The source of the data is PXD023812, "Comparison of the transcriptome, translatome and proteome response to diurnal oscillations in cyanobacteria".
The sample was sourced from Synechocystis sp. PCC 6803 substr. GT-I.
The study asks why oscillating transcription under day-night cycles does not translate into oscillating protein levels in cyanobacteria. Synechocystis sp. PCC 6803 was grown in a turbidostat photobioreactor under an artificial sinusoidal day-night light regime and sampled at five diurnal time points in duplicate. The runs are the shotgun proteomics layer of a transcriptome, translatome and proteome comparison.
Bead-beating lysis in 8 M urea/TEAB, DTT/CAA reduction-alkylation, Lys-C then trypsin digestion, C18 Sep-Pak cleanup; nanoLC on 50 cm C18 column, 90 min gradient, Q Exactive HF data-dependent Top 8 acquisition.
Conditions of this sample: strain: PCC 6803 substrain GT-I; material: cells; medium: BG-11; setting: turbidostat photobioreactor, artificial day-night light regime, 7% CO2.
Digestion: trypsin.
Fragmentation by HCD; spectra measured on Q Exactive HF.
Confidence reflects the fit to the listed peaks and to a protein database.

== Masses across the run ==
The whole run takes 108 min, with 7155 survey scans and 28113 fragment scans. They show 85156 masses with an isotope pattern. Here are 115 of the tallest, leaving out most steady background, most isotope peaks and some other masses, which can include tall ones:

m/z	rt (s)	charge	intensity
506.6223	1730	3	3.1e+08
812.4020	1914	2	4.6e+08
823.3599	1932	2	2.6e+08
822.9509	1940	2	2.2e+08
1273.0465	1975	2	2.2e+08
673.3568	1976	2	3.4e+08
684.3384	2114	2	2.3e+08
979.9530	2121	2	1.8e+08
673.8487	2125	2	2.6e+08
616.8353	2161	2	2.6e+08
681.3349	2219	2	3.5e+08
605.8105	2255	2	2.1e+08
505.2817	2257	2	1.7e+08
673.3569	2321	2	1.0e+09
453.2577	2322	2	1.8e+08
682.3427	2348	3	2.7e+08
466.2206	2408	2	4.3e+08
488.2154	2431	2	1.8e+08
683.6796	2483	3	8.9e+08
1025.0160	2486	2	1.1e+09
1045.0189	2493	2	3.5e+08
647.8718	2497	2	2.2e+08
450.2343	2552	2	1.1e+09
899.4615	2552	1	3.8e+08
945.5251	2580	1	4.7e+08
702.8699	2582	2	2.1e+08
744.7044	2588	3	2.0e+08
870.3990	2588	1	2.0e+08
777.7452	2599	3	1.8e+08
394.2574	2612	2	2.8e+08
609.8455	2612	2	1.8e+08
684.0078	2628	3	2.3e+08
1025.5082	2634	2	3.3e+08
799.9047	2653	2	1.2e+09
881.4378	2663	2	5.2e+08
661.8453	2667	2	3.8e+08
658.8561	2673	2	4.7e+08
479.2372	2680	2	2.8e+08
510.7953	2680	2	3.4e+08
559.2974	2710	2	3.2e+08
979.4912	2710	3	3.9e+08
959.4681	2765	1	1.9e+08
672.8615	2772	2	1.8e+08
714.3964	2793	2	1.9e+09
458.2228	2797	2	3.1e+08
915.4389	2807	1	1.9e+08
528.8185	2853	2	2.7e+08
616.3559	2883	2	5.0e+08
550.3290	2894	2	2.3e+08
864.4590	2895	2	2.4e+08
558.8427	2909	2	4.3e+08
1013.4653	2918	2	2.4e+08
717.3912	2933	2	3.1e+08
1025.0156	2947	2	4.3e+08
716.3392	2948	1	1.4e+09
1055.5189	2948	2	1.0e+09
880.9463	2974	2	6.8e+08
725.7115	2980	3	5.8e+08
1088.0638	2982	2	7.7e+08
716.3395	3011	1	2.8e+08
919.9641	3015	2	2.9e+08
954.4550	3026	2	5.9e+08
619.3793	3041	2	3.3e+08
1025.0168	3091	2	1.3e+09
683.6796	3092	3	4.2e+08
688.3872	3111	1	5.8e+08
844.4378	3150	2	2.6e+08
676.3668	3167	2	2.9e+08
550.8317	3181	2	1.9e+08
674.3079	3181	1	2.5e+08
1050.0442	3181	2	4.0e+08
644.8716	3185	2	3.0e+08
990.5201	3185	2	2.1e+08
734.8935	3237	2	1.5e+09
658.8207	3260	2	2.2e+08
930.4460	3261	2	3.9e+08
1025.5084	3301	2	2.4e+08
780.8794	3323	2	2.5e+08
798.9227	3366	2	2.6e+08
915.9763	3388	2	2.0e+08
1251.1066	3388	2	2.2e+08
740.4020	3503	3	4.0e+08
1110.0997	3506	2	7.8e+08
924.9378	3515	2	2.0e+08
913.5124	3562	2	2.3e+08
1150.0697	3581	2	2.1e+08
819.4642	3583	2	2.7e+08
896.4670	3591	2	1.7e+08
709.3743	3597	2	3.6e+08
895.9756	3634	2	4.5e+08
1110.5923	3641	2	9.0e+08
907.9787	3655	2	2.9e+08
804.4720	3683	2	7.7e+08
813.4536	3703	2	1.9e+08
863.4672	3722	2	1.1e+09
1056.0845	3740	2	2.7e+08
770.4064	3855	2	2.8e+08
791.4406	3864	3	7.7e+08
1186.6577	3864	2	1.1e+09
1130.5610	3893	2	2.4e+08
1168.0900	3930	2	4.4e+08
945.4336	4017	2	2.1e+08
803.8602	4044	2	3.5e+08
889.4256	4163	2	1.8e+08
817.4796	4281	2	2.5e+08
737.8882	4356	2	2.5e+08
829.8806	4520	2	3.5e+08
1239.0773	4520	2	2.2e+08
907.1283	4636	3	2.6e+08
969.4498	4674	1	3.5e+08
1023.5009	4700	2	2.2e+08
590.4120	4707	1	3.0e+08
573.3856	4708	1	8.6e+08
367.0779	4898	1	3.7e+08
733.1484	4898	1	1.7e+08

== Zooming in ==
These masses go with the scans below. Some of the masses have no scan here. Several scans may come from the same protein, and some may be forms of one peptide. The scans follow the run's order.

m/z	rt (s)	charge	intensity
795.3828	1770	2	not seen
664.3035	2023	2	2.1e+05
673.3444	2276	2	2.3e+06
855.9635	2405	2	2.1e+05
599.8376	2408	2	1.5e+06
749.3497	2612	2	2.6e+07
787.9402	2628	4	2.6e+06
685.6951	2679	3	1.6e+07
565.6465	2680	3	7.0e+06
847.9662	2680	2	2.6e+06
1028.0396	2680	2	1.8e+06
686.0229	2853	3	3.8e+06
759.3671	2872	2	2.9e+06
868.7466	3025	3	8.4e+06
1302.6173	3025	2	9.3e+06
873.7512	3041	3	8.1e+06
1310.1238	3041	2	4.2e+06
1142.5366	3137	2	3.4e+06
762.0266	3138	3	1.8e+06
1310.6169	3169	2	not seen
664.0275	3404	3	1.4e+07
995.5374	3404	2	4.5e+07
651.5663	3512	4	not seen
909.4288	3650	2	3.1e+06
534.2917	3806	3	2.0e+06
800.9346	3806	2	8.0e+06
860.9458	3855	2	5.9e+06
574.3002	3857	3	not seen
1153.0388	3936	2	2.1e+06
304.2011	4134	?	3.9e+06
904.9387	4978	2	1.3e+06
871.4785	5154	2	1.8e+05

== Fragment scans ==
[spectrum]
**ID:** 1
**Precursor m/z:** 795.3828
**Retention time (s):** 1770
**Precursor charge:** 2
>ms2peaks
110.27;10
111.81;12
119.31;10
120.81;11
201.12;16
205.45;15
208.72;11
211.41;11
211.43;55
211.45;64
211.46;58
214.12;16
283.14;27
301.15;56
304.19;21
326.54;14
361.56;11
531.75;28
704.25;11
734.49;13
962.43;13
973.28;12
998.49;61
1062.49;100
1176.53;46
Annotated peaks:
y10+: 1062.49
y10++: 531.75
y11+: 1176.53
b2+: 214.12
b3+: 301.15
y10-CH4SO+: 998.49
b3-H2O+: 283.14
What it could be:
1. VNSINPGM[Oxidation]VETEGAR 90%
Protein: Sll5079 protein (sll5079, Q6ZEQ1)

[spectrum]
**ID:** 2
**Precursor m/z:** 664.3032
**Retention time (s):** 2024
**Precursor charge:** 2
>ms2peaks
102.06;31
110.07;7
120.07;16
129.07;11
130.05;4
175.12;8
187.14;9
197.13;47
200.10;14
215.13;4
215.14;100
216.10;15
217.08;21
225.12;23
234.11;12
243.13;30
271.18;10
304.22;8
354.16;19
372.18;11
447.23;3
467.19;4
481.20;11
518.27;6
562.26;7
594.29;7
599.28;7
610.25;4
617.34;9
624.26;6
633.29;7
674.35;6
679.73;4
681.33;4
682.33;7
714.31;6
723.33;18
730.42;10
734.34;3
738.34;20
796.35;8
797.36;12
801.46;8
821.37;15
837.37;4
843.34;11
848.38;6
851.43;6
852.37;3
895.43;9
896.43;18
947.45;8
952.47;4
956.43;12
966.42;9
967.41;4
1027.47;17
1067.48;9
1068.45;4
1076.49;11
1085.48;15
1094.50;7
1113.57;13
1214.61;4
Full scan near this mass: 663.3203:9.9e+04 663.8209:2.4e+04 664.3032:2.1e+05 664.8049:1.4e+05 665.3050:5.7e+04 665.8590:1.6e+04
Annotated peaks:
y1+: 120.07
y2+: 234.11
y5+: 599.28
y6+: 714.31
y7+: 843.34
y8+: 956.43
y9+: 1085.48
b2+: 243.13
b3+: 372.18
b9+: 1094.50
y2-H2O+: 216.10
y2-NH3+: 217.08
y9-NH3+: 1068.45
b2-H2O+: 225.12
b3-H2O+: 354.16
b7-H2O+: 848.38
b8-H2O+: 947.45
b9-H2O+: 1076.49
a1+: 102.06
a2+: 215.14
int. EDHV: 481.20
imm(H): 110.07
What it could be:
1. EIELEDHVENT 99%
Protein: Chaperonin GroEL 1 (groEL1, Q05972)

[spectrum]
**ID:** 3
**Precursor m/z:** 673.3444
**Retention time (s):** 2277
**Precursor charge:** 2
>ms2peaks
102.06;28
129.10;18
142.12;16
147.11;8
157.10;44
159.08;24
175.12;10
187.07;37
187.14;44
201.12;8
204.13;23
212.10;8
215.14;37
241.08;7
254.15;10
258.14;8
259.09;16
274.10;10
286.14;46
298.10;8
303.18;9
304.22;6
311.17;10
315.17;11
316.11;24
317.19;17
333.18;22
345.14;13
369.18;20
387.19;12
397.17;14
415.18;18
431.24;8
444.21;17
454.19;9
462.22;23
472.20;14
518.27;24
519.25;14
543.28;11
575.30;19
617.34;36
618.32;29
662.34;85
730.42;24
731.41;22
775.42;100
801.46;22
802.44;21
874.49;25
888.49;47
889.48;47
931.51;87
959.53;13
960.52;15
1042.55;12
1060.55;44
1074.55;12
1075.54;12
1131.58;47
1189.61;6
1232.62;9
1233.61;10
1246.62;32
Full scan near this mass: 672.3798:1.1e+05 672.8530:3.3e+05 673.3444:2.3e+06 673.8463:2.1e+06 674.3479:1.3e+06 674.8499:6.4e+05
Annotated peaks:
y1+: 147.11
y2+: 204.13
y3+: 333.18
y4+: 462.22
y5+: 575.30
y6+: 662.34
y7+: 775.42
y8+: 874.49
y9+: 931.51
y10+: 1060.55
y12+: 1246.62
b2+: 157.10
b3+: 286.14
b4+: 415.18
b5+: 472.20
y3-H2O+: 315.17
y4-H2O+: 444.21
y10-H2O+: 1042.55
b4-H2O+: 397.17
b5-H2O+: 454.19
a2+: 129.10
a3+: 258.14
a4+: 387.19
int. GQ[Deamidated]-CO: 159.08
int. GQ[Deamidated]: 187.07
int. IS: 201.12
int. Q[Deamidated]E-H2O: 241.08
int. Q[Deamidated]E: 259.09
int. GQ[Deamidated]E-H2O: 298.10
int. GQ[Deamidated]E: 316.11
imm(E): 102.06
What it could be:
1. VGQ[Deamidated]EGVISLEEGK 99%
Protein: Chaperonin GroEL 1 (groEL1, Q05972)

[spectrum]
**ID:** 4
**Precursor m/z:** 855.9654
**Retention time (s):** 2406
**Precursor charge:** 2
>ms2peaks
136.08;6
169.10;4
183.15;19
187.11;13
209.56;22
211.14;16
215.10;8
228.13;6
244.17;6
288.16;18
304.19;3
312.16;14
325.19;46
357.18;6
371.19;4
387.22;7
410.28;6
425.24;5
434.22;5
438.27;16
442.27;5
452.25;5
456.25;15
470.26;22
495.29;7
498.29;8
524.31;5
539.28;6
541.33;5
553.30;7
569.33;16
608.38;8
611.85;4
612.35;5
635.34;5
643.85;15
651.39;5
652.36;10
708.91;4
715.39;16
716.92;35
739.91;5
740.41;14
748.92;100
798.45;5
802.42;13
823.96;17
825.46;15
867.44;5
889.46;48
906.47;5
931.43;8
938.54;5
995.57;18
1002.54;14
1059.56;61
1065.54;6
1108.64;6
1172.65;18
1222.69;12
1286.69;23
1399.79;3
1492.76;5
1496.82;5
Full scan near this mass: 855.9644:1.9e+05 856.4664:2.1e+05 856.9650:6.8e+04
Annotated peaks:
y2+: 244.17
y6+: 715.39
y7+: 802.42
y8+: 889.46
y9+: 1002.54
y10+: 1059.56
y11+: 1172.65
y12+: 1286.69
y12++: 643.85
y14+: 1496.82
y14++: 748.92
y15++: 798.45
b2+: 215.10
b3+: 312.16
b4+: 425.24
b5+: 539.28
b6+: 652.36
y6-CH4SO+: 651.39
y8-CH4SO+: 825.46
y9-CH4SO+: 938.54
y10-CH4SO+: 995.57
y11-CH4SO+: 1108.64
y12-CH4SO+: 1222.69
y12-CH4SO++: 611.85
y14-CH4SO++: 716.92
y14-H2O++: 739.91
y14-NH3++: 740.41
b6-NH3+: 635.34
a2+: 187.11
p-CH4SO++: 823.96
int. PI-CO: 183.15
int. PI: 211.14
int. IN: 228.13
int. ISS: 288.16
int. PIN: 325.19
int. PINL: 438.27
int. PINLG: 495.29
int. PINLGI: 608.38
y12-CH4SO++ isotope: 612.35
What it could be:
1. DVPINLGISSPM[Oxidation]ARPK 99%
Protein: Phosphoglycerate mutase (gpmB, P72649)

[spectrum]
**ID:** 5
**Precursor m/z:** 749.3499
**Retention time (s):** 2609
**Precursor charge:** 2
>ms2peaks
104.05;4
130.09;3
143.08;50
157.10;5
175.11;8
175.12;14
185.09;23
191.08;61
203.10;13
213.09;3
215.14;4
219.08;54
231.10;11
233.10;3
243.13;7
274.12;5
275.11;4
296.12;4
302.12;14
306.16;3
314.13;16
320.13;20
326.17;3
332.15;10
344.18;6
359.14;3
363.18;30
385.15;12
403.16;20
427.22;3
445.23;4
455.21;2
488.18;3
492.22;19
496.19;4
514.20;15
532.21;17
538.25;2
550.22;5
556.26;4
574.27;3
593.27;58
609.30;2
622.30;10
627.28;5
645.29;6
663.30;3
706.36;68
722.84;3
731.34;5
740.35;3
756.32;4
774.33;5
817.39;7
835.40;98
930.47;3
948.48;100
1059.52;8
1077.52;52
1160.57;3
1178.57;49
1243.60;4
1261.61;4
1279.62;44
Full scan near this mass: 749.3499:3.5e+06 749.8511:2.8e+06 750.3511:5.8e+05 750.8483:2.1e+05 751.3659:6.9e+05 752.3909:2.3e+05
Annotated peaks:
y1+: 175.12
y2+: 306.16
y3+: 363.18
y4+: 492.22
y5+: 593.27
y6+: 706.36
y7+: 835.40
y8+: 948.48
y9+: 1077.52
y10+: 1178.57
y11+: 1279.62
b2+: 219.08
b3+: 320.13
b5+: 550.22
b6+: 663.30
y7-H2O+: 817.39
y8-H2O+: 930.47
y9-H2O+: 1059.52
y10-H2O+: 1160.57
y11-H2O+: 1261.61
b3-H2O+: 302.12
b4-H2O+: 403.16
b5-H2O+: 532.21
b6-H2O+: 645.29
b7-H2O+: 774.33
a2+: 191.08
p-H2O++: 740.35
int. TT-CO: 175.11
int. TT-H2O: 185.09
int. TT: 203.10
int. TE-H2O: 213.09
int. IT: 215.14
int. TE: 231.10
int. MT: 233.10
int. EL: 243.13
int. TTE-H2O: 314.13
int. TEL-H2O: 326.17
int. TTE: 332.15
int. TEL: 344.18
int. TTEL: 445.23
imm(M): 104.05
What it could be:
1. SMTTELEITEGMR 99%
Protein: Chaperonin GroEL 1 (groEL1, Q05972)

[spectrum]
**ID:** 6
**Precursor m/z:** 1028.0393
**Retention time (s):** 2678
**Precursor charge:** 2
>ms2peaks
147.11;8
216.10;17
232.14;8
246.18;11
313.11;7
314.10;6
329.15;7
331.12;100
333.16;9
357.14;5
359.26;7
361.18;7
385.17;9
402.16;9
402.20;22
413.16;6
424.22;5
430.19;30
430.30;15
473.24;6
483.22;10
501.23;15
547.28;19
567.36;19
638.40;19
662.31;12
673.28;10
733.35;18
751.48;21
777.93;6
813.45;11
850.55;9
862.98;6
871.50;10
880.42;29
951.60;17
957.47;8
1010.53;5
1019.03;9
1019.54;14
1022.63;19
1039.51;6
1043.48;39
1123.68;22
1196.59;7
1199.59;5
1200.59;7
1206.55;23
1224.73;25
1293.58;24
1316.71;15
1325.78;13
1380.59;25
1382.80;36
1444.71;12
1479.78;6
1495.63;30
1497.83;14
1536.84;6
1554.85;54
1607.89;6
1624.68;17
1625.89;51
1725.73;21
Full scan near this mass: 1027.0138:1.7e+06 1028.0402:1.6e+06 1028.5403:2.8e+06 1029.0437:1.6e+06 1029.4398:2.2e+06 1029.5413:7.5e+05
Annotated peaks:
y1+: 147.11
y2+: 246.18
y3+: 359.26
y4+: 430.30
y5+: 567.36
y6+: 638.40
y7+: 751.48
y8+: 850.55
y9+: 951.60
y10+: 1022.63
y11+: 1123.68
y12+: 1224.73
y13+: 1325.78
y14+: 1382.80
y15+: 1497.83
y16+: 1554.85
y16++: 777.93
y17+: 1625.89
y17++: 813.45
y18++: 862.98
b2+: 216.10
b3+: 331.12
b4+: 430.19
b5+: 501.23
b7+: 673.28
y16-H2O+: 1536.84
b3-H2O+: 313.11
b3-NH3+: 314.10
b4-NH3+: 413.16
b5-H2O+: 483.22
a4+: 402.20
a5+: 473.24
p-H2O++: 1019.03
int. NDV: 329.15
p-H2O++ isotope: 1019.54
What it could be:
1. TNDVAGDGTTTATVLAHAIVK 99%
Protein: Chaperonin GroEL 1 (groEL1, Q05972)

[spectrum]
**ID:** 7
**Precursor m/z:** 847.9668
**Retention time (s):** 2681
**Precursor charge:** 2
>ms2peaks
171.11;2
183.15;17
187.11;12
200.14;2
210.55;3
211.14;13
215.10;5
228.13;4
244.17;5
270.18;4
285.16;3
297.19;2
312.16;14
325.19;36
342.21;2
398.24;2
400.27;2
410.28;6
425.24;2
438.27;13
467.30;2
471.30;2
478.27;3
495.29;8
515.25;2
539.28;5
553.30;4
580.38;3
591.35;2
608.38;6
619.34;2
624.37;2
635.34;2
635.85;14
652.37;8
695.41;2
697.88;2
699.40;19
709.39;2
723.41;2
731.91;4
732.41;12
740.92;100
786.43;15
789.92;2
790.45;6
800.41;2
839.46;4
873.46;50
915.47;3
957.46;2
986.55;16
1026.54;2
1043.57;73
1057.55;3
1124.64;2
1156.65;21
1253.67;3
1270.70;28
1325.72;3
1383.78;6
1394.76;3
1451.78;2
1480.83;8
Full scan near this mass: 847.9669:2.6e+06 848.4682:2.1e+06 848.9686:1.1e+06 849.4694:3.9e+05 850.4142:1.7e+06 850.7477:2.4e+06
Relative to scan 4, this peptide measures about 16.00 Da lighter. The peaks in common include scan 4's b2+, b3+, b4+, b5+, b6+ and y2+. Shifted by that mass: scan 4's y6+ to 699.40, y7+ to 786.43, y8+ to 873.46, y9+ to 986.55, y10+ to 1043.57.
Annotated peaks:
y2+: 244.17
y3+: 400.27
y4+: 471.30
y6+: 699.40
y7+: 786.43
y8+: 873.46
y9+: 986.55
y10+: 1043.57
y11+: 1156.65
y12+: 1270.70
y12++: 635.85
y13+: 1383.78
y14+: 1480.83
y14++: 740.92
y15++: 790.45
b2+: 215.10
b3+: 312.16
b4+: 425.24
b5+: 539.28
b6+: 652.37
b7+: 709.39
b14+: 1451.78
y10-NH3+: 1026.54
y12-NH3+: 1253.67
y14-H2O++: 731.91
y14-NH3++: 732.41
b6-NH3+: 635.34
a2+: 187.11
a6+: 624.37
p-NH3++: 839.46
int. LG: 171.11
int. PI-CO: 183.15
int. IN-CO: 200.14
int. PI: 211.14
int. IN: 228.13
int. NLG: 285.16
int. PIN: 325.19
int. INLG: 398.24
int. PINL: 438.27
int. PINLG: 495.29
int. PINLGI: 608.38
What it could be:
1. DVPINLGISSPMARPK 99%
Protein: Phosphoglycerate mutase (gpmB, P72649)

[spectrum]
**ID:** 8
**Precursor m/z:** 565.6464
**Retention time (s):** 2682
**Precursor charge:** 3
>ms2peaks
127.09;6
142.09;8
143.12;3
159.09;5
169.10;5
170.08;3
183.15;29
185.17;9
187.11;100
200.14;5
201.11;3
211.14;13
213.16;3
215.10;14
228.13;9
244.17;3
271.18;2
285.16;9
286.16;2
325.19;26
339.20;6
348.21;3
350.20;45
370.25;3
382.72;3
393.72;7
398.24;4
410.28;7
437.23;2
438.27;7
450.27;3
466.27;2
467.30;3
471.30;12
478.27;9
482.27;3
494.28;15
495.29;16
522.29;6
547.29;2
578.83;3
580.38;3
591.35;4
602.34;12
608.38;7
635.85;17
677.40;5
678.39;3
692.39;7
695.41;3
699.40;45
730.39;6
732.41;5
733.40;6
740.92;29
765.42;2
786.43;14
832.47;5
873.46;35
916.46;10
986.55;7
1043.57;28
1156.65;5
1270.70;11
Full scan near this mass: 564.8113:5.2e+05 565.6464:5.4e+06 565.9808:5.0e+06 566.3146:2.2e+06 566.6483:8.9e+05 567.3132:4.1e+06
Same neutral mass as scan 7, in a different charge state and at about the same time. The peaks in common include scan 7's y7+, y8+, y9+, y10+, y11+, y12+, y12++ and y14++.
Annotated peaks:
y2+: 244.17
y4+: 471.30
y5+: 602.34
y6+: 699.40
y6++: 350.20
y7+: 786.43
y7++: 393.72
y8+: 873.46
y8++: 437.23
y9+: 986.55
y10+: 1043.57
y10++: 522.29
y11+: 1156.65
y11++: 578.83
y12+: 1270.70
y12++: 635.85
y13++: 692.39
y14++: 740.92
y14+++: 494.28
b2+: 215.10
y14-NH3++: 732.41
a2+: 187.11
int. PI-CO: 183.15
int. IN-CO: 200.14
int. PI: 211.14
int. IN: 228.13
int. NLG: 285.16
int. PIN: 325.19
int. INLG: 398.24
int. PINL: 438.27
int. PINLG: 495.29
int. PINLGI: 608.38
What it could be:
1. DVPINLGISSPMARPK 99%
Protein: Phosphoglycerate mutase (gpmB, P72649)

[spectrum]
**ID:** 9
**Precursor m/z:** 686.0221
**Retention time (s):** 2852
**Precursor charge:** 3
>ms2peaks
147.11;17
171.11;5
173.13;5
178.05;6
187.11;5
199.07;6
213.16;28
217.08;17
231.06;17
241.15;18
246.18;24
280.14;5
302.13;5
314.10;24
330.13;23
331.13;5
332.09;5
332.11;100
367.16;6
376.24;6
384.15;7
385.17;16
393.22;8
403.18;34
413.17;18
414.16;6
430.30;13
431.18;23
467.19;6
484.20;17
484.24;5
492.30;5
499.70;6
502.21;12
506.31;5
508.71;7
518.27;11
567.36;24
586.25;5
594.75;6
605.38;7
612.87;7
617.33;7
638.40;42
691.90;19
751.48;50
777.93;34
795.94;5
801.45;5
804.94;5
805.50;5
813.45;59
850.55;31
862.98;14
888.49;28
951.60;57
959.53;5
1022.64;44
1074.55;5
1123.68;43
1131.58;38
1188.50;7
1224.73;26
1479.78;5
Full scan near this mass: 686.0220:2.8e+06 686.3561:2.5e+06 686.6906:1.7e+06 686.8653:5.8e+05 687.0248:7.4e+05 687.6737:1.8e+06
Relative to scan 6, the neutral mass is about 0.98 Da heavier. The peaks in common include that scan's y8+, y9+, y10+, y11+, y12+, y16++, y17++ and y18++. Shifted by that mass: scan 6's b2+ to 217.08, b3+ to 332.11, b4+ to 431.18, b5+ to 502.21.
Annotated peaks:
y1+: 147.11
y2+: 246.18
y4+: 430.30
y5+: 567.36
y6+: 638.40
y7+: 751.48
y7++: 376.24
y8+: 850.55
y9+: 951.60
y10+: 1022.64
y11+: 1123.68
y12+: 1224.73
y12++: 612.87
y14++: 691.90
y16++: 777.93
y17++: 813.45
y18++: 862.98
b2+: 217.08
b3+: 332.11
b4+: 431.18
b5+: 502.21
y17-NH3++: 804.94
b2-H2O+: 199.07
b3-H2O+: 314.10
b4-H2O+: 413.17
b5-H2O+: 484.20
b13-H2O+: 1188.50
a4+: 403.18
int. VA: 171.11
int. VL: 213.16
int. N[Deamidated]D: 231.06
int. AHA: 280.14
int. N[Deamidated]DV: 330.13
int. GDGT: 331.13
int. LAHA: 393.22
What it could be:
1. TN[Deamidated]DVAGDGTTTATVLAHAIVK 98%
Protein: Chaperonin GroEL 1 (groEL1, Q05972)

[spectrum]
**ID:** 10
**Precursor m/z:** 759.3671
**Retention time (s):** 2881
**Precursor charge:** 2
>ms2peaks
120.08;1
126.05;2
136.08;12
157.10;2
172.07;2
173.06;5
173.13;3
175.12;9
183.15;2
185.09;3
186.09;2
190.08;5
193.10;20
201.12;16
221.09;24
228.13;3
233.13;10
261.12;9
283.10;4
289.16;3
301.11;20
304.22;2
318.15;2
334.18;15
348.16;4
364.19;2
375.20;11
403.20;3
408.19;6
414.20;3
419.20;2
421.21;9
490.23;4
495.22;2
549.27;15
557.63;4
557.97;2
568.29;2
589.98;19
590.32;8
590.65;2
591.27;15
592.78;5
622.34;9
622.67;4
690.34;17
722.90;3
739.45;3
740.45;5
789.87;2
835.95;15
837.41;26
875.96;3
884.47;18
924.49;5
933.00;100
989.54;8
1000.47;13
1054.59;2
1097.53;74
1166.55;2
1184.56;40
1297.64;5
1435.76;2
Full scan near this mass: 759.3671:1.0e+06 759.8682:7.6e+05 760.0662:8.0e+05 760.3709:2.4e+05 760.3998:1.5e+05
Annotated peaks:
y1+: 175.12
y3+: 375.20
y4+: 490.23
y5+: 591.27
y6+: 690.34
y7+: 837.41
y8+: 1000.47
y9+: 1097.53
y9++: 549.27
y10+: 1184.56
y10++: 592.78
y11+: 1297.64
b2+: 221.09
b3+: 334.18
b4+: 421.21
y10-H2O+: 1166.55
b4-H2O+: 403.20
a2+: 193.10
int. SP-CO: 157.10
int. IS-CO: 173.13
int. SP: 185.09
int. IS: 201.12
int. PY-CO: 233.13
int. PY: 261.12
int. SPY: 348.16
int. YIS: 364.19
int. PYF: 408.19
int. SPYF: 495.22
imm(F): 120.08
imm(Y): 136.08
What it could be:
1. GYISPYFVTDAER 99%
Protein: Chaperonin GroEL 1 (groEL1, Q05972)

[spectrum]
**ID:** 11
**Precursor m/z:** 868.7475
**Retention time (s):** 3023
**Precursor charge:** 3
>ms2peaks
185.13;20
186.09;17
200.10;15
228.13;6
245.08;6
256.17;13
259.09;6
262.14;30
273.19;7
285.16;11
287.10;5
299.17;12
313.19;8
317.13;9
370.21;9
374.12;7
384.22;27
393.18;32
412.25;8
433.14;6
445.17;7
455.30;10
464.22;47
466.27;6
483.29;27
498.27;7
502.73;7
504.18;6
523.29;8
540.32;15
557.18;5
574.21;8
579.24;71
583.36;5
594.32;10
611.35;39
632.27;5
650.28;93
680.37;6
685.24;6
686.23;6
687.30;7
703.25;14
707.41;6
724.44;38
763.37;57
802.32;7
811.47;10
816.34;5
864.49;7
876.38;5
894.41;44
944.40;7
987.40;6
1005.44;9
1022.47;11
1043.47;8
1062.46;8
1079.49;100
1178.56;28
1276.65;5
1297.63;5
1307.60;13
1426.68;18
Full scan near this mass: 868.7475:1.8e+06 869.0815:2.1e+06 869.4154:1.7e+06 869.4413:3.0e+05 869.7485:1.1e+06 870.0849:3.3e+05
Annotated peaks:
y2+: 262.14
y3+: 393.18
y4+: 464.22
y5+: 579.24
y6+: 650.28
y7+: 763.37
y8+: 894.41
y9+: 1022.47
y10+: 1079.49
y11+: 1178.56
y12+: 1307.60
b2+: 185.13
b3+: 256.17
b4+: 384.22
b5+: 483.29
b6+: 540.32
b7+: 611.35
b8+: 724.44
b9+: 811.47
b14+: 1297.63
b15+: 1426.68
y6-H2O+: 632.27
y6-NH3++: 317.13
y9-NH3+: 1005.44
y9-H2O++: 502.73
y10-NH3+: 1062.46
b5-NH3+: 466.27
b6-NH3+: 523.29
b7-NH3+: 594.32
b8-NH3+: 707.41
b10-H2O+: 864.49
a5+: 455.30
a7+: 583.36
int. GQ: 186.09
int. AQ: 200.10
int. QV: 228.13
int. DE: 245.08
int. EE: 259.09
int. QVG: 285.16
int. GND: 287.10
int. AQV: 299.17
int. IAQ: 313.19
int. DEE: 374.12
int. IAQV: 412.25
int. N[Deamidated]AMD: 433.14
What it could be:
1. AIAQVGAISAGNDEEVGQMIAN[Deamidated]AMDK 99%
Protein: Chaperonin GroEL 1 (groEL1, Q05972)

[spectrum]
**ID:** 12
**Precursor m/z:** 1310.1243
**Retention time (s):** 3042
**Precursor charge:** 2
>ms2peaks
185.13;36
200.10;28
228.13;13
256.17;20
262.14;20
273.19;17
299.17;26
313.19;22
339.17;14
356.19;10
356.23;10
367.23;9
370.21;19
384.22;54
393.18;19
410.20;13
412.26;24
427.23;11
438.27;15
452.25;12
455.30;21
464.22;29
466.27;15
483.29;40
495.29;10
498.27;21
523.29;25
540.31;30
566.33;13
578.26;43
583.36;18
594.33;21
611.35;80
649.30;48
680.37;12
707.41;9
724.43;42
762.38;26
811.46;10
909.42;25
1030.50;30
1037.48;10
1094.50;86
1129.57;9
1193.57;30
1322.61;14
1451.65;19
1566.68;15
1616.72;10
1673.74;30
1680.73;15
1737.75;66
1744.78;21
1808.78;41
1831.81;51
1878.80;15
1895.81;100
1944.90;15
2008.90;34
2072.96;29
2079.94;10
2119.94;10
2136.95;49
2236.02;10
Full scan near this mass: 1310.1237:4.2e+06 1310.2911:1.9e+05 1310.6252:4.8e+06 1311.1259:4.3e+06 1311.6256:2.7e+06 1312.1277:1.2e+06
Against scan 11, this peptide measures about 15.01 Da heavier. The peaks in common include scan 11's b5+, b6+, b7+, b8+, b9+, y2+, y3+ and y4+. Moved by the same mass: that scan's y8+ to 909.42, y9+ to 1037.48, y10+ to 1094.50, y11+ to 1193.57, y12+ to 1322.61.
Annotated peaks:
y2+: 262.14
y3+: 393.18
y4+: 464.22
y5+: 578.26
y6+: 649.30
y7+: 762.38
y8+: 909.42
y9+: 1037.48
y10+: 1094.50
y11+: 1193.57
y12+: 1322.61
y13+: 1451.65
y14+: 1566.68
y15+: 1680.73
y16+: 1737.75
y17+: 1808.78
y18+: 1895.81
y19+: 2008.90
y20+: 2079.94
y21+: 2136.95
y22+: 2236.02
b2+: 185.13
b3+: 256.17
b4+: 384.22
b5+: 483.29
b6+: 540.31
b7+: 611.35
b8+: 724.43
b9+: 811.46
y10-CH4SO+: 1030.50
y11-CH4SO+: 1129.57
y15-CH4SO+: 1616.72
y16-CH4SO+: 1673.74
y17-CH4SO+: 1744.78
y18-CH4SO+: 1831.81
y19-CH4SO+: 1944.90
y21-CH4SO+: 2072.96
y21-NH3+: 2119.94
b5-NH3+: 466.27
b6-NH3+: 523.29
b7-NH3+: 594.33
b8-NH3+: 707.41
a4+: 356.23
a5+: 455.30
a7+: 583.36
int. AQ: 200.10
int. QV: 228.13
int. AQV: 299.17
int. IAQ: 313.19
int. AQVG: 356.19
int. IANA: 370.21
int. IAQV: 412.26
What it could be:
1. AIAQVGAISAGNDEEVGQM[Oxidation]IANAMDK 99%
Protein: Chaperonin GroEL 1 (groEL1, Q05972)

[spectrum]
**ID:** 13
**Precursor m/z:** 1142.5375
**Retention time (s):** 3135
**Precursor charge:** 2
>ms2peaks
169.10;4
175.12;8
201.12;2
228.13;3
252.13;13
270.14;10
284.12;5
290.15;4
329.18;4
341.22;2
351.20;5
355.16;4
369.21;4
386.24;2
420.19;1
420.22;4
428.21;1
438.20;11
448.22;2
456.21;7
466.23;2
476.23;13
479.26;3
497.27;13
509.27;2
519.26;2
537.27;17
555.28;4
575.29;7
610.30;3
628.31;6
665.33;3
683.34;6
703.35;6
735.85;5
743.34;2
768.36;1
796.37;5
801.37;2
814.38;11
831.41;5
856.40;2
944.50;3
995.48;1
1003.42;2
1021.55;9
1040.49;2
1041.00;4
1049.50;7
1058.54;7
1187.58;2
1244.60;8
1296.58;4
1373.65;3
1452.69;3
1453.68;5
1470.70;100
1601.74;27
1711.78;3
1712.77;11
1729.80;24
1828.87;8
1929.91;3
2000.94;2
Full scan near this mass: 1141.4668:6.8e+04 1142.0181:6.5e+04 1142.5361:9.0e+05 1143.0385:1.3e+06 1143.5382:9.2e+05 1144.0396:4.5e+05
Annotated peaks:
y1+: 175.12
y2+: 290.15
y3+: 476.23
y4+: 575.29
y5+: 703.35
y6+: 831.41
y7+: 944.50
y8+: 1058.54
y9+: 1187.58
y10+: 1244.60
y11+: 1373.65
y12+: 1470.70
y12++: 735.85
y13+: 1601.74
y13++: 801.37
y14+: 1729.80
y15+: 1828.87
y16+: 1929.91
y17+: 2000.94
y18++: 1049.50
b3+: 284.12
b4+: 355.16
b5+: 456.21
b6+: 555.28
b7+: 683.34
b8+: 814.38
y12-H2O+: 1452.69
y14-H2O+: 1711.78
y14-NH3+: 1712.77
y14-H2O++: 856.40
y18-H2O++: 1040.49
y18-NH3++: 1041.00
b5-H2O+: 438.20
b6-H2O+: 537.27
b7-H2O+: 665.33
b8-H2O+: 796.37
a5+: 428.21
int. AP: 169.10
int. TV: 201.12
int. VQ: 228.13
int. PAT-H2O: 252.13
int. PAT: 270.14
int. TVQ: 329.18
int. PATV: 369.21
int. PATVQ: 497.27
int. PATVQM: 628.31
What it could be:
1. DAPATVQMPEGENLQQVWDR 99%
Protein: Phosphoglycerate mutase (gpmB, P72649)

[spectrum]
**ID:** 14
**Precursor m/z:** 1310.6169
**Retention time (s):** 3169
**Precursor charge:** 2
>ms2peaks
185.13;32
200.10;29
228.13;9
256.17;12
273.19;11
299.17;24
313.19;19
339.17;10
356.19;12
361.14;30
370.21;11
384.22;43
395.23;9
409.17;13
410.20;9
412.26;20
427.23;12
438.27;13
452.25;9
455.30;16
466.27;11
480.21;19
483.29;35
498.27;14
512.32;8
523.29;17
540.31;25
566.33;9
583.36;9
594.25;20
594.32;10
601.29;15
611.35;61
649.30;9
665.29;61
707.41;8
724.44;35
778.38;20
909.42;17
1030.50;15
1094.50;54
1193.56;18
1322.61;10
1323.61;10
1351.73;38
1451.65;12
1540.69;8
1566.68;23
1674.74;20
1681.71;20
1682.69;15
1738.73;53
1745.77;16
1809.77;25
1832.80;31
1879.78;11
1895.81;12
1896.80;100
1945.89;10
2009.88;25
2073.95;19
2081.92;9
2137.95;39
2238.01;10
Against scan 12, the neutral mass is about 0.99 Da heavier. Recurring here: that scan's b7+, b8+, y8+, y10+, y11+, y12+, y13+ and y14+. Moved by the same mass: that scan's y15+ to 1681.71, y16+ to 1738.73, y17+ to 1809.77, y18+ to 1896.80, y19+ to 2009.88.
Annotated peaks:
y3+: 409.17
y4+: 480.21
y5+: 594.25
y6+: 665.29
y7+: 778.38
y8+: 909.42
y10+: 1094.50
y11+: 1193.56
y12+: 1322.61
y13+: 1451.65
y14+: 1566.68
y15+: 1681.71
y16+: 1738.73
y17+: 1809.77
y18+: 1896.80
y19+: 2009.88
y21+: 2137.95
b2+: 185.13
b3+: 256.17
b4+: 384.22
b5+: 483.29
b6+: 540.31
b7+: 611.35
b8+: 724.44
y6-CH4SO+: 601.29
y10-CH4SO+: 1030.50
y16-CH4SO+: 1674.74
y17-CH4SO+: 1745.77
y18-CH4SO+: 1832.80
y18-NH3+: 1879.78
y19-CH4SO+: 1945.89
y21-CH4SO+: 2073.95
b5-NH3+: 466.27
b6-NH3+: 523.29
b7-NH3+: 594.32
b8-NH3+: 707.41
a5+: 455.30
a6+: 512.32
a7+: 583.36
int. AQ: 200.10
int. QV: 228.13
int. AQV: 299.17
int. IAQ: 313.19
int. AQVG: 356.19
int. IANA: 370.21
int. IAQV: 412.26
y12+ isotope: 1323.61
What it could be:
1. AIAQVGAISAGN[Deamidated]DEEVGQMIANAM[Oxidation]DK 99%
Protein: Chaperonin GroEL 1 (groEL1, Q05972)

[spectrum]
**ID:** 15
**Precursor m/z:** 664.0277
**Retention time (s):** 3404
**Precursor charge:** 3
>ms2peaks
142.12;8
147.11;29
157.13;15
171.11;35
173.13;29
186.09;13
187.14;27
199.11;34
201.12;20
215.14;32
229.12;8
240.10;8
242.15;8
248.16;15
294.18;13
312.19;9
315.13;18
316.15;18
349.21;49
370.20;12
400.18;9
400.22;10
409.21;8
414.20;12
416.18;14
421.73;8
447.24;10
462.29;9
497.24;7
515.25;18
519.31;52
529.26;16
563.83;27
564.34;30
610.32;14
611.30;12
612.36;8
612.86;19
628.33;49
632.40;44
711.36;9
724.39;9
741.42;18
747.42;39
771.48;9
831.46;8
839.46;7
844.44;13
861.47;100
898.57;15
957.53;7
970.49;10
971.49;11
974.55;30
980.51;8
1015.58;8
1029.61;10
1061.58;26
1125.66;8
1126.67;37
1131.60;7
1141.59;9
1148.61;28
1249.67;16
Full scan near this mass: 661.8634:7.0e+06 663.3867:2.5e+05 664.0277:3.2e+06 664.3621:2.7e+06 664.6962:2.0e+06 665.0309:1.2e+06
Annotated peaks:
y1+: 147.11
y2+: 248.16
y3+: 349.21
y4+: 462.29
y5+: 519.31
y6+: 632.40
y7+: 747.42
y8+: 861.47
y9+: 974.55
y10+: 1061.58
y11+: 1148.61
y12+: 1249.67
y16++: 831.46
b2+: 215.14
b4+: 400.22
b5+: 529.26
b6+: 628.33
b7+: 741.42
y8-NH3+: 844.44
y9-NH3+: 957.53
y11-NH3+: 1131.60
b6-H2O+: 610.32
b6-NH3+: 611.30
b7-NH3+: 724.39
a2+: 187.14
int. LG: 171.11
int. SL-CO: 173.13
int. NA: 186.09
int. SL: 201.12
int. EV: 229.12
int. NAE: 315.13
int. NDLG: 400.18
int. NAEV: 414.20
int. TNAE: 416.18
What it could be:
1. ITNAEVLTSSLNDLGITTK 99%
Protein: Slr0376 protein (slr0376, Q55590)

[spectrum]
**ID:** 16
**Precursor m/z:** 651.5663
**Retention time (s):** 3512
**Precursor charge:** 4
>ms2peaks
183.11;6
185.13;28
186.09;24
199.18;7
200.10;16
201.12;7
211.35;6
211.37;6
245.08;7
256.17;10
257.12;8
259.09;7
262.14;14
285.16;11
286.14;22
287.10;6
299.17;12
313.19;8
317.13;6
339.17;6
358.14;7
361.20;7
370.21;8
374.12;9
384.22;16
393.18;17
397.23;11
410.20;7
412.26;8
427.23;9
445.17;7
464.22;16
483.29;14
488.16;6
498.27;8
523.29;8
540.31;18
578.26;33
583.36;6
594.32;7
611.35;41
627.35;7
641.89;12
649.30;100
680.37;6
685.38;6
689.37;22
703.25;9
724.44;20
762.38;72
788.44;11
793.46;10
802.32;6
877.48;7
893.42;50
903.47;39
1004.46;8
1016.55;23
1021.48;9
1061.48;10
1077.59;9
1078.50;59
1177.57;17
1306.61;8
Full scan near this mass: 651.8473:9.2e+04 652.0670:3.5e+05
Relative to scan 11, this peptide measures about 0.98 Da lighter. Shared peaks include scan 11's b4+, b5+, b6+, b7+, b8+, y2+, y3+ and y4+. Shifted by that mass: scan 11's y5+ to 578.26, y6+ to 649.30, y7+ to 762.38, y8+ to 893.42, y9+ to 1021.48.
Annotated peaks:
y2+: 262.14
y3+: 393.18
y4+: 464.22
y5+: 578.26
y6+: 649.30
y7+: 762.38
y8+: 893.42
y9+: 1021.48
y10+: 1078.50
y11+: 1177.57
y12+: 1306.61
b2+: 185.13
b3+: 256.17
b4+: 384.22
b5+: 483.29
b6+: 540.31
b7+: 611.35
b8+: 724.44
y9-NH3+: 1004.46
y10-NH3+: 1061.48
b6-NH3+: 523.29
b7-NH3+: 594.32
b9-H2O+: 793.46
a7+: 583.36
int. IS-H2O: 183.11
int. GQ: 186.09
int. AQ: 200.10
int. IS: 201.12
int. DE: 245.08
int. ANA: 257.12
int. EE: 259.09
int. QVG: 285.16
int. EVG: 286.14
int. GND: 287.10
int. AQV: 299.17
int. IAQ: 313.19
int. GQM: 317.13
int. AGND: 358.14
int. IANA: 370.21
int. DEE: 374.12
int. IAQV: 412.26
int. NDEE: 488.16
What it could be:
1. AIAQVGAISAGNDEEVGQMIANAMDK 99%
Protein: Chaperonin GroEL 1 (groEL1, Q05972)

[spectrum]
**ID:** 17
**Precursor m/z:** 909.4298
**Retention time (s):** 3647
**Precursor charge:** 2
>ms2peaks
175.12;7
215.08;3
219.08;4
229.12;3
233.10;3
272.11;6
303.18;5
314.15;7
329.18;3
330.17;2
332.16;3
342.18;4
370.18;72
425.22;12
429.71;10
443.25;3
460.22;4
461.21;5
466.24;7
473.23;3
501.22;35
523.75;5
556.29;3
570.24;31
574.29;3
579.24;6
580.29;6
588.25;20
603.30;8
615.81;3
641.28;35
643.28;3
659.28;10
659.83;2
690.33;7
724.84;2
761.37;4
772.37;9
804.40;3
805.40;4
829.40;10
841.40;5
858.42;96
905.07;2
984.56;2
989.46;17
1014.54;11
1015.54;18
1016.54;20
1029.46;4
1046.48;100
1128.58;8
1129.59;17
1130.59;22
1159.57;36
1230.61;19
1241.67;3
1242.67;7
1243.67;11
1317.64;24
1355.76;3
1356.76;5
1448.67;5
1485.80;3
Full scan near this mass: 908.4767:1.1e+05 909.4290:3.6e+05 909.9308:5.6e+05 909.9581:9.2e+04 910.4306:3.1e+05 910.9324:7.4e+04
Annotated peaks:
y1+: 175.12
y2+: 303.18
y3+: 466.24
y4+: 603.30
y5+: 690.33
y6+: 761.37
y7+: 858.42
y8+: 989.46
y9+: 1046.48
y9++: 523.75
y10+: 1159.57
y10++: 580.29
y11+: 1230.61
y11++: 615.81
y12+: 1317.64
y13+: 1448.67
y13++: 724.84
b3+: 370.18
b4+: 501.22
b5+: 588.25
b7+: 772.37
b8+: 829.40
y7-NH3+: 841.40
y9-NH3+: 1029.46
b5-H2O+: 570.24
b6-H2O+: 641.28
a3+: 342.18
a4+: 473.23
int. MS: 219.08
int. LMS-H2O: 314.15
int. SAIG: 329.18
int. LMS: 332.16
What it could be:
1. C[Pyro-carbamidomethyl]LLMSAIGMPASHYQR 70%
Protein: Phosphoglycerate mutase (gpmB, P72649), if the peptide is right

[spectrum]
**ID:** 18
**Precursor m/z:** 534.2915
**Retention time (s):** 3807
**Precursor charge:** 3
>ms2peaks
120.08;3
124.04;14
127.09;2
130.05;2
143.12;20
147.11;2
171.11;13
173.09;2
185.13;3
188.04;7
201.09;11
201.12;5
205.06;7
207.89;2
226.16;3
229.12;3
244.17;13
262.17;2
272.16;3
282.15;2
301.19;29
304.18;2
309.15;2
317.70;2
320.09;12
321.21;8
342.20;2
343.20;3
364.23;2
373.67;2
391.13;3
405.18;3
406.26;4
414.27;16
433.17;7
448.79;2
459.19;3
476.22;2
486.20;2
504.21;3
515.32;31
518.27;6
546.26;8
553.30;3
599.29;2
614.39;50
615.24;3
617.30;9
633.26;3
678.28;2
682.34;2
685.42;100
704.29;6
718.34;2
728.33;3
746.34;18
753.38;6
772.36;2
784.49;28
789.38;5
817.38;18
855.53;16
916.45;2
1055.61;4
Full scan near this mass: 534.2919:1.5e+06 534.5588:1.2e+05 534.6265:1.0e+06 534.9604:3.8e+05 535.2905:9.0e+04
Annotated peaks:
y1+: 147.11
y2+: 244.17
y3+: 301.19
y4+: 414.27
y5+: 515.32
y6+: 614.39
y7+: 685.42
y8+: 784.49
y9+: 855.53
y11+: 1055.61
b2+: 205.06
b3+: 320.09
b4+: 433.17
b5+: 546.26
b6+: 617.30
b7+: 746.34
b8+: 817.38
b9+: 916.45
y2-H2O+: 226.16
b6-CH4SO+: 553.30
b6-H2O+: 599.29
b7-CH4SO+: 682.34
b7-H2O+: 728.33
b8-CH4SO+: 753.38
a4+: 405.18
a5+: 518.27
a7+: 718.34
a8+: 789.38
int. AV-CO: 143.12
int. AV: 171.11
int. AE-CO: 173.09
int. LA: 185.13
int. AE: 201.09
int. VT: 201.12
int. DI: 229.12
int. AVT: 272.16
int. DIL: 342.20
What it could be:
1. GM[Oxidation]DILAEAVAVTLGPK 99%
Protein: Chaperonin GroEL 1 (groEL1, Q05972)

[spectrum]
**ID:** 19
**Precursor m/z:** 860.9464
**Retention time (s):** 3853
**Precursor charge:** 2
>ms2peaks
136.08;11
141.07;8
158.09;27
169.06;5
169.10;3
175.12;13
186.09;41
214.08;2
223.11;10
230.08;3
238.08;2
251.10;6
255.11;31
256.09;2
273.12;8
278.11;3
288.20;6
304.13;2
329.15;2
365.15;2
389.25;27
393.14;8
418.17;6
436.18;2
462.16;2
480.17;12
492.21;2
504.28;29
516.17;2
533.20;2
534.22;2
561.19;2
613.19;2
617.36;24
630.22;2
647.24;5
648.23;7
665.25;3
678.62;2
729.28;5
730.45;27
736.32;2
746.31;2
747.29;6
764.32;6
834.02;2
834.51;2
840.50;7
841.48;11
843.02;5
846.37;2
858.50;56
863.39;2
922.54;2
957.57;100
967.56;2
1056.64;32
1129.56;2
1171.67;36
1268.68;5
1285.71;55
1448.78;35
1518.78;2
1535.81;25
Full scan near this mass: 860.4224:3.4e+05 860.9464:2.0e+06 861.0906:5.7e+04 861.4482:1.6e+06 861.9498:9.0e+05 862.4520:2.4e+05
Annotated peaks:
y1+: 175.12
y2+: 288.20
y3+: 389.25
y4+: 504.28
y5+: 617.36
y6+: 730.45
y7+: 858.50
y8+: 957.57
y9+: 1056.64
y10+: 1171.67
y11+: 1285.71
y12+: 1448.78
y13+: 1535.81
b2+: 186.09
b3+: 273.12
b4+: 436.18
b6+: 665.25
b7+: 764.32
b8+: 863.39
y7-H2O+: 840.50
y7-NH3+: 841.48
y11-NH3+: 1268.68
y13-NH3+: 1518.78
b2-NH3+: 169.06
b3-H2O+: 255.11
b3-NH3+: 256.09
b4-H2O+: 418.17
b5-NH3+: 533.20
b6-H2O+: 647.24
b6-NH3+: 648.23
b7-H2O+: 746.31
b7-NH3+: 747.29
b8-NH3+: 846.37
a2+: 158.09
a7+: 736.32
int. SY-CO: 223.11
int. ND: 230.08
int. SY: 251.10
int. YN: 278.11
int. NDV: 329.15
int. SYN: 365.15
int. YND: 393.14
int. SYND: 480.17
int. YNDV: 492.21
imm(Y): 136.08
What it could be:
1. NASYNDVVQLLDTLR 99%
Protein: Putative biopolymer transport protein ExbD (slr0678, P72942)

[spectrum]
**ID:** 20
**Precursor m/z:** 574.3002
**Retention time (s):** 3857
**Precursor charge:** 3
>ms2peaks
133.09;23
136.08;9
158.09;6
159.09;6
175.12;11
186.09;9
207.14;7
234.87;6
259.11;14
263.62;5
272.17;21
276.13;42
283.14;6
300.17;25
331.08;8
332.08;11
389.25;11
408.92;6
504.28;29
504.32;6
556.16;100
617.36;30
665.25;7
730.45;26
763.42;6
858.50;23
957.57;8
The same neutral mass as scan 19, in a different charge state and at about the same time. Shared peaks include that scan's b6+, y1+, y3+, y4+, y5+, y6+, y7+ and y8+.
Annotated peaks:
y1+: 175.12
y3+: 389.25
y4+: 504.28
y5+: 617.36
y6+: 730.45
y7+: 858.50
y8+: 957.57
b2+: 186.09
b6+: 665.25
a2+: 158.09
imm(Y): 136.08
What it could be:
1. NASYNDVVQLLDTLR 99%
Protein: Putative biopolymer transport protein ExbD (slr0678, P72942)

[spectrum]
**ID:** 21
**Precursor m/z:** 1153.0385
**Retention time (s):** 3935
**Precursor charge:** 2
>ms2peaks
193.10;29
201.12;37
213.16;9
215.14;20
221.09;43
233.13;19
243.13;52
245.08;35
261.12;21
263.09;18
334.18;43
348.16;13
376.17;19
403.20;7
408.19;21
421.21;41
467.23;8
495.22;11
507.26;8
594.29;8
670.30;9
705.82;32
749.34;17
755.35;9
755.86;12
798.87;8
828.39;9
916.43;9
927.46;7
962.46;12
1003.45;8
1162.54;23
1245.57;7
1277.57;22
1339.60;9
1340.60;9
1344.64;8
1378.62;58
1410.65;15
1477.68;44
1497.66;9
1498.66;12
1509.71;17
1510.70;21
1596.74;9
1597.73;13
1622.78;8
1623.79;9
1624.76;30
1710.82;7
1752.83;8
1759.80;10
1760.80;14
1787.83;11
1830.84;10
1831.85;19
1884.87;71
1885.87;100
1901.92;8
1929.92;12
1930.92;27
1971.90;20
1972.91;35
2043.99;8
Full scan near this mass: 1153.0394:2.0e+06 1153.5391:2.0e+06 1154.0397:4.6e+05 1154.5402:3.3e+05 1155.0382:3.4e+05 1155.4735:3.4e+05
Against scan 10, the neutral mass is about 787.34 Da heavier. Shared peaks include scan 10's b2+, b3+ and b4+. Shifted by that mass: that scan's y1+ to 962.46 (y8+ here), y3+ to 1162.54 (y10+ here), y4+ to 1277.57 (y11+ here), y5+ to 1378.62 (y12+ here), y6+ to 1477.68 (y13+ here).
Annotated peaks:
y2+: 263.09
y3+: 376.17
y8+: 962.46
y10+: 1162.54
y11+: 1277.57
y12+: 1378.62
y13+: 1477.68
y14+: 1624.76
y15+: 1787.83
y16+: 1884.87
y17+: 1971.90
b2+: 221.09
b3+: 334.18
b4+: 421.21
b7+: 828.39
b8+: 927.46
b15+: 1759.80
b16+: 1830.84
y2-H2O+: 245.08
b4-H2O+: 403.20
a2+: 193.10
int. IS: 201.12
int. VL: 213.16
int. LE-CO: 215.14
int. PY-CO: 233.13
int. LE: 243.13
int. PY: 261.12
int. SPY: 348.16
int. PYF: 408.19
int. SPYF: 495.22
int. PYFV: 507.26
b15+ isotope: 1760.80
b16+ isotope: 1831.85
y16+ isotope: 1885.87
y17+ isotope: 1972.91
What it could be:
1. GYISPYFVTDAERMEAVLED 99%
Protein: Chaperonin GroEL 1 (groEL1, Q05972)

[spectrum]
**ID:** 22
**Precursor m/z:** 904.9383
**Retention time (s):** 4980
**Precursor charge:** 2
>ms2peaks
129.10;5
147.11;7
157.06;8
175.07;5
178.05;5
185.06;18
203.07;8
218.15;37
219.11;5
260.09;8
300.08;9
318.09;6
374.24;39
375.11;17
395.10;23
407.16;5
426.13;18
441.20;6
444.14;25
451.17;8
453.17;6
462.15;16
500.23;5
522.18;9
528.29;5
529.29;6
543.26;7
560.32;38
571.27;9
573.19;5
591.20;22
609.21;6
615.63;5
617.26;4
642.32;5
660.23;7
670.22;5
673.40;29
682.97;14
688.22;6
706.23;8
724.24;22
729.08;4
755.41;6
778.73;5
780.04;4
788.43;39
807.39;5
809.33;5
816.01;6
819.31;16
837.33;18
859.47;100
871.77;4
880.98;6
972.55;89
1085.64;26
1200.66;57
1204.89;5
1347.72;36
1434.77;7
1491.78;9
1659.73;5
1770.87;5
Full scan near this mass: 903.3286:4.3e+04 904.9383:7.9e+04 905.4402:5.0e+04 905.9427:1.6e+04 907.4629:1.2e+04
Annotated peaks:
y1+: 147.11
y2+: 218.15
y4+: 374.24
y5+: 560.32
y6+: 673.40
y7+: 788.43
y8+: 859.47
y9+: 972.55
y10+: 1085.64
y11+: 1200.66
y12+: 1347.72
y13+: 1434.77
y14+: 1491.78
b2+: 203.07
b3+: 318.09
b4+: 375.11
b5+: 462.15
b6+: 609.21
b7+: 724.24
b8+: 837.33
y1-H2O+: 129.10
b2-H2O+: 185.06
b3-H2O+: 300.08
b5-H2O+: 444.14
b6-H2O+: 591.20
b7-H2O+: 706.23
b8-H2O+: 819.31
a2+: 175.07
a8+: 809.33
int. SDG: 260.09
int. DGSF: 407.16
What it could be:
1. N[Deamidated]SDGSFDLIADLWGVAK 99%
Protein: Slr0376 protein (slr0376, Q55590)

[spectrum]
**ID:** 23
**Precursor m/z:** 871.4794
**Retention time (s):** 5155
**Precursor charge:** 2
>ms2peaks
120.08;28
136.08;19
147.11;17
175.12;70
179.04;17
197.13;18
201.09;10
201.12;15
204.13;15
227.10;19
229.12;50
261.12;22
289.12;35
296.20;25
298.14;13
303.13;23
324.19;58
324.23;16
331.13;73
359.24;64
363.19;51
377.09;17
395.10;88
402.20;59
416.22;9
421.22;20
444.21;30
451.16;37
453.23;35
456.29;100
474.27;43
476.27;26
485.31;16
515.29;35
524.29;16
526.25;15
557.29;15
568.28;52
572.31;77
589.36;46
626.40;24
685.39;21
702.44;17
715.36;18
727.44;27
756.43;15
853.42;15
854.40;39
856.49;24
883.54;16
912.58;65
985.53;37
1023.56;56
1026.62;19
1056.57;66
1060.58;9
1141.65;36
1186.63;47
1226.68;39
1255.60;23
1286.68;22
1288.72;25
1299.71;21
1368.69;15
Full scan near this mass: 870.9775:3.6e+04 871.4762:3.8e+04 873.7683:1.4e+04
Annotated peaks: none made
What it could be: unassigned

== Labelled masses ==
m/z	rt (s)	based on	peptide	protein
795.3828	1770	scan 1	VNSINPGM[Oxidation]VETEGAR	Sll5079 protein (Q6ZEQ1)
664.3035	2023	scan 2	EIELEDHVENT	groEL1
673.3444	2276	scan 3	VGQ[Deamidated]EGVISLEEGK	groEL1
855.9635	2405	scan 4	DVPINLGISSPM[Oxidation]ARPK	gpmB
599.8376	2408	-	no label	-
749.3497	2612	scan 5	SMTTELEITEGMR	groEL1
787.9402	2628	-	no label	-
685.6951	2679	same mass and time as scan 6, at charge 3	TNDVAGDGTTTATVLAHAIVK	groEL1
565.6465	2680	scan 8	DVPINLGISSPMARPK	gpmB
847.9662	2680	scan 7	DVPINLGISSPMARPK	gpmB
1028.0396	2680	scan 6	TNDVAGDGTTTATVLAHAIVK	groEL1
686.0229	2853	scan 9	TN[Deamidated]DVAGDGTTTATVLAHAIVK	groEL1
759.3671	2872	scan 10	GYISPYFVTDAER	groEL1
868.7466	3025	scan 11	AIAQVGAISAGNDEEVGQMIAN[Deamidated]AMDK	groEL1
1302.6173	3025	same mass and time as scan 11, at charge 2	AIAQVGAISAGNDEEVGQMIAN[Deamidated]AMDK	groEL1
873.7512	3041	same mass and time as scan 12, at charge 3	AIAQVGAISAGNDEEVGQM[Oxidation]IANAMDK	groEL1
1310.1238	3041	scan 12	AIAQVGAISAGNDEEVGQM[Oxidation]IANAMDK	groEL1
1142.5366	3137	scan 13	DAPATVQMPEGENLQQVWDR	gpmB
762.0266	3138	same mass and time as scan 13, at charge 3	DAPATVQMPEGENLQQVWDR	gpmB
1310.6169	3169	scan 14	AIAQVGAISAGN[Deamidated]DEEVGQMIANAM[Oxidation]DK	groEL1
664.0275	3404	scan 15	ITNAEVLTSSLNDLGITTK	Slr0376 protein (Q55590)
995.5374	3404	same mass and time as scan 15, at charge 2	ITNAEVLTSSLNDLGITTK	Slr0376 protein (Q55590)
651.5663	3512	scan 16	AIAQVGAISAGNDEEVGQMIANAMDK	groEL1
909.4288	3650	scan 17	C[Pyro-carbamidomethyl]LLMSAIGMPASHYQR (uncertain)	gpmB, if the peptide is right
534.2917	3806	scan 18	GM[Oxidation]DILAEAVAVTLGPK	groEL1
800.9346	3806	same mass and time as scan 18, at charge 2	GM[Oxidation]DILAEAVAVTLGPK	groEL1
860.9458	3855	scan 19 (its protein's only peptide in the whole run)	NASYNDVVQLLDTLR	slr0678 (rests on one peptide)
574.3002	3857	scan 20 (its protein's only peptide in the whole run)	NASYNDVVQLLDTLR	slr0678 (rests on one peptide)
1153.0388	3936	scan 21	GYISPYFVTDAERMEAVLED	groEL1
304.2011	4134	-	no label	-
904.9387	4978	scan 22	N[Deamidated]SDGSFDLIADLWGVAK	Slr0376 protein (Q55590)
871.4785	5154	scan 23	no label	-

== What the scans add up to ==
- Scans 2, 3, 5, 6, 9, 10, 11, 12, 14, 16, 18 and 21: 8 peptides of Chaperonin GroEL 1 (groEL1, Q05972). These scans cover residues 18-33, 58-68, 80-100, 142-193 and 197-216 of its 541 residues.
- Scans 4, 7, 8 and 13: 2 peptides of Phosphoglycerate mutase (gpmB, P72649). These scans cover residues 174-189 and 239-258 of its 349 residues. Scan 17 may belong here too.
- Scans 15 and 22: 2 peptides of Slr0376 protein (slr0376, Q55590). These scans cover residues 11-29 and 61-77 of its 116 residues.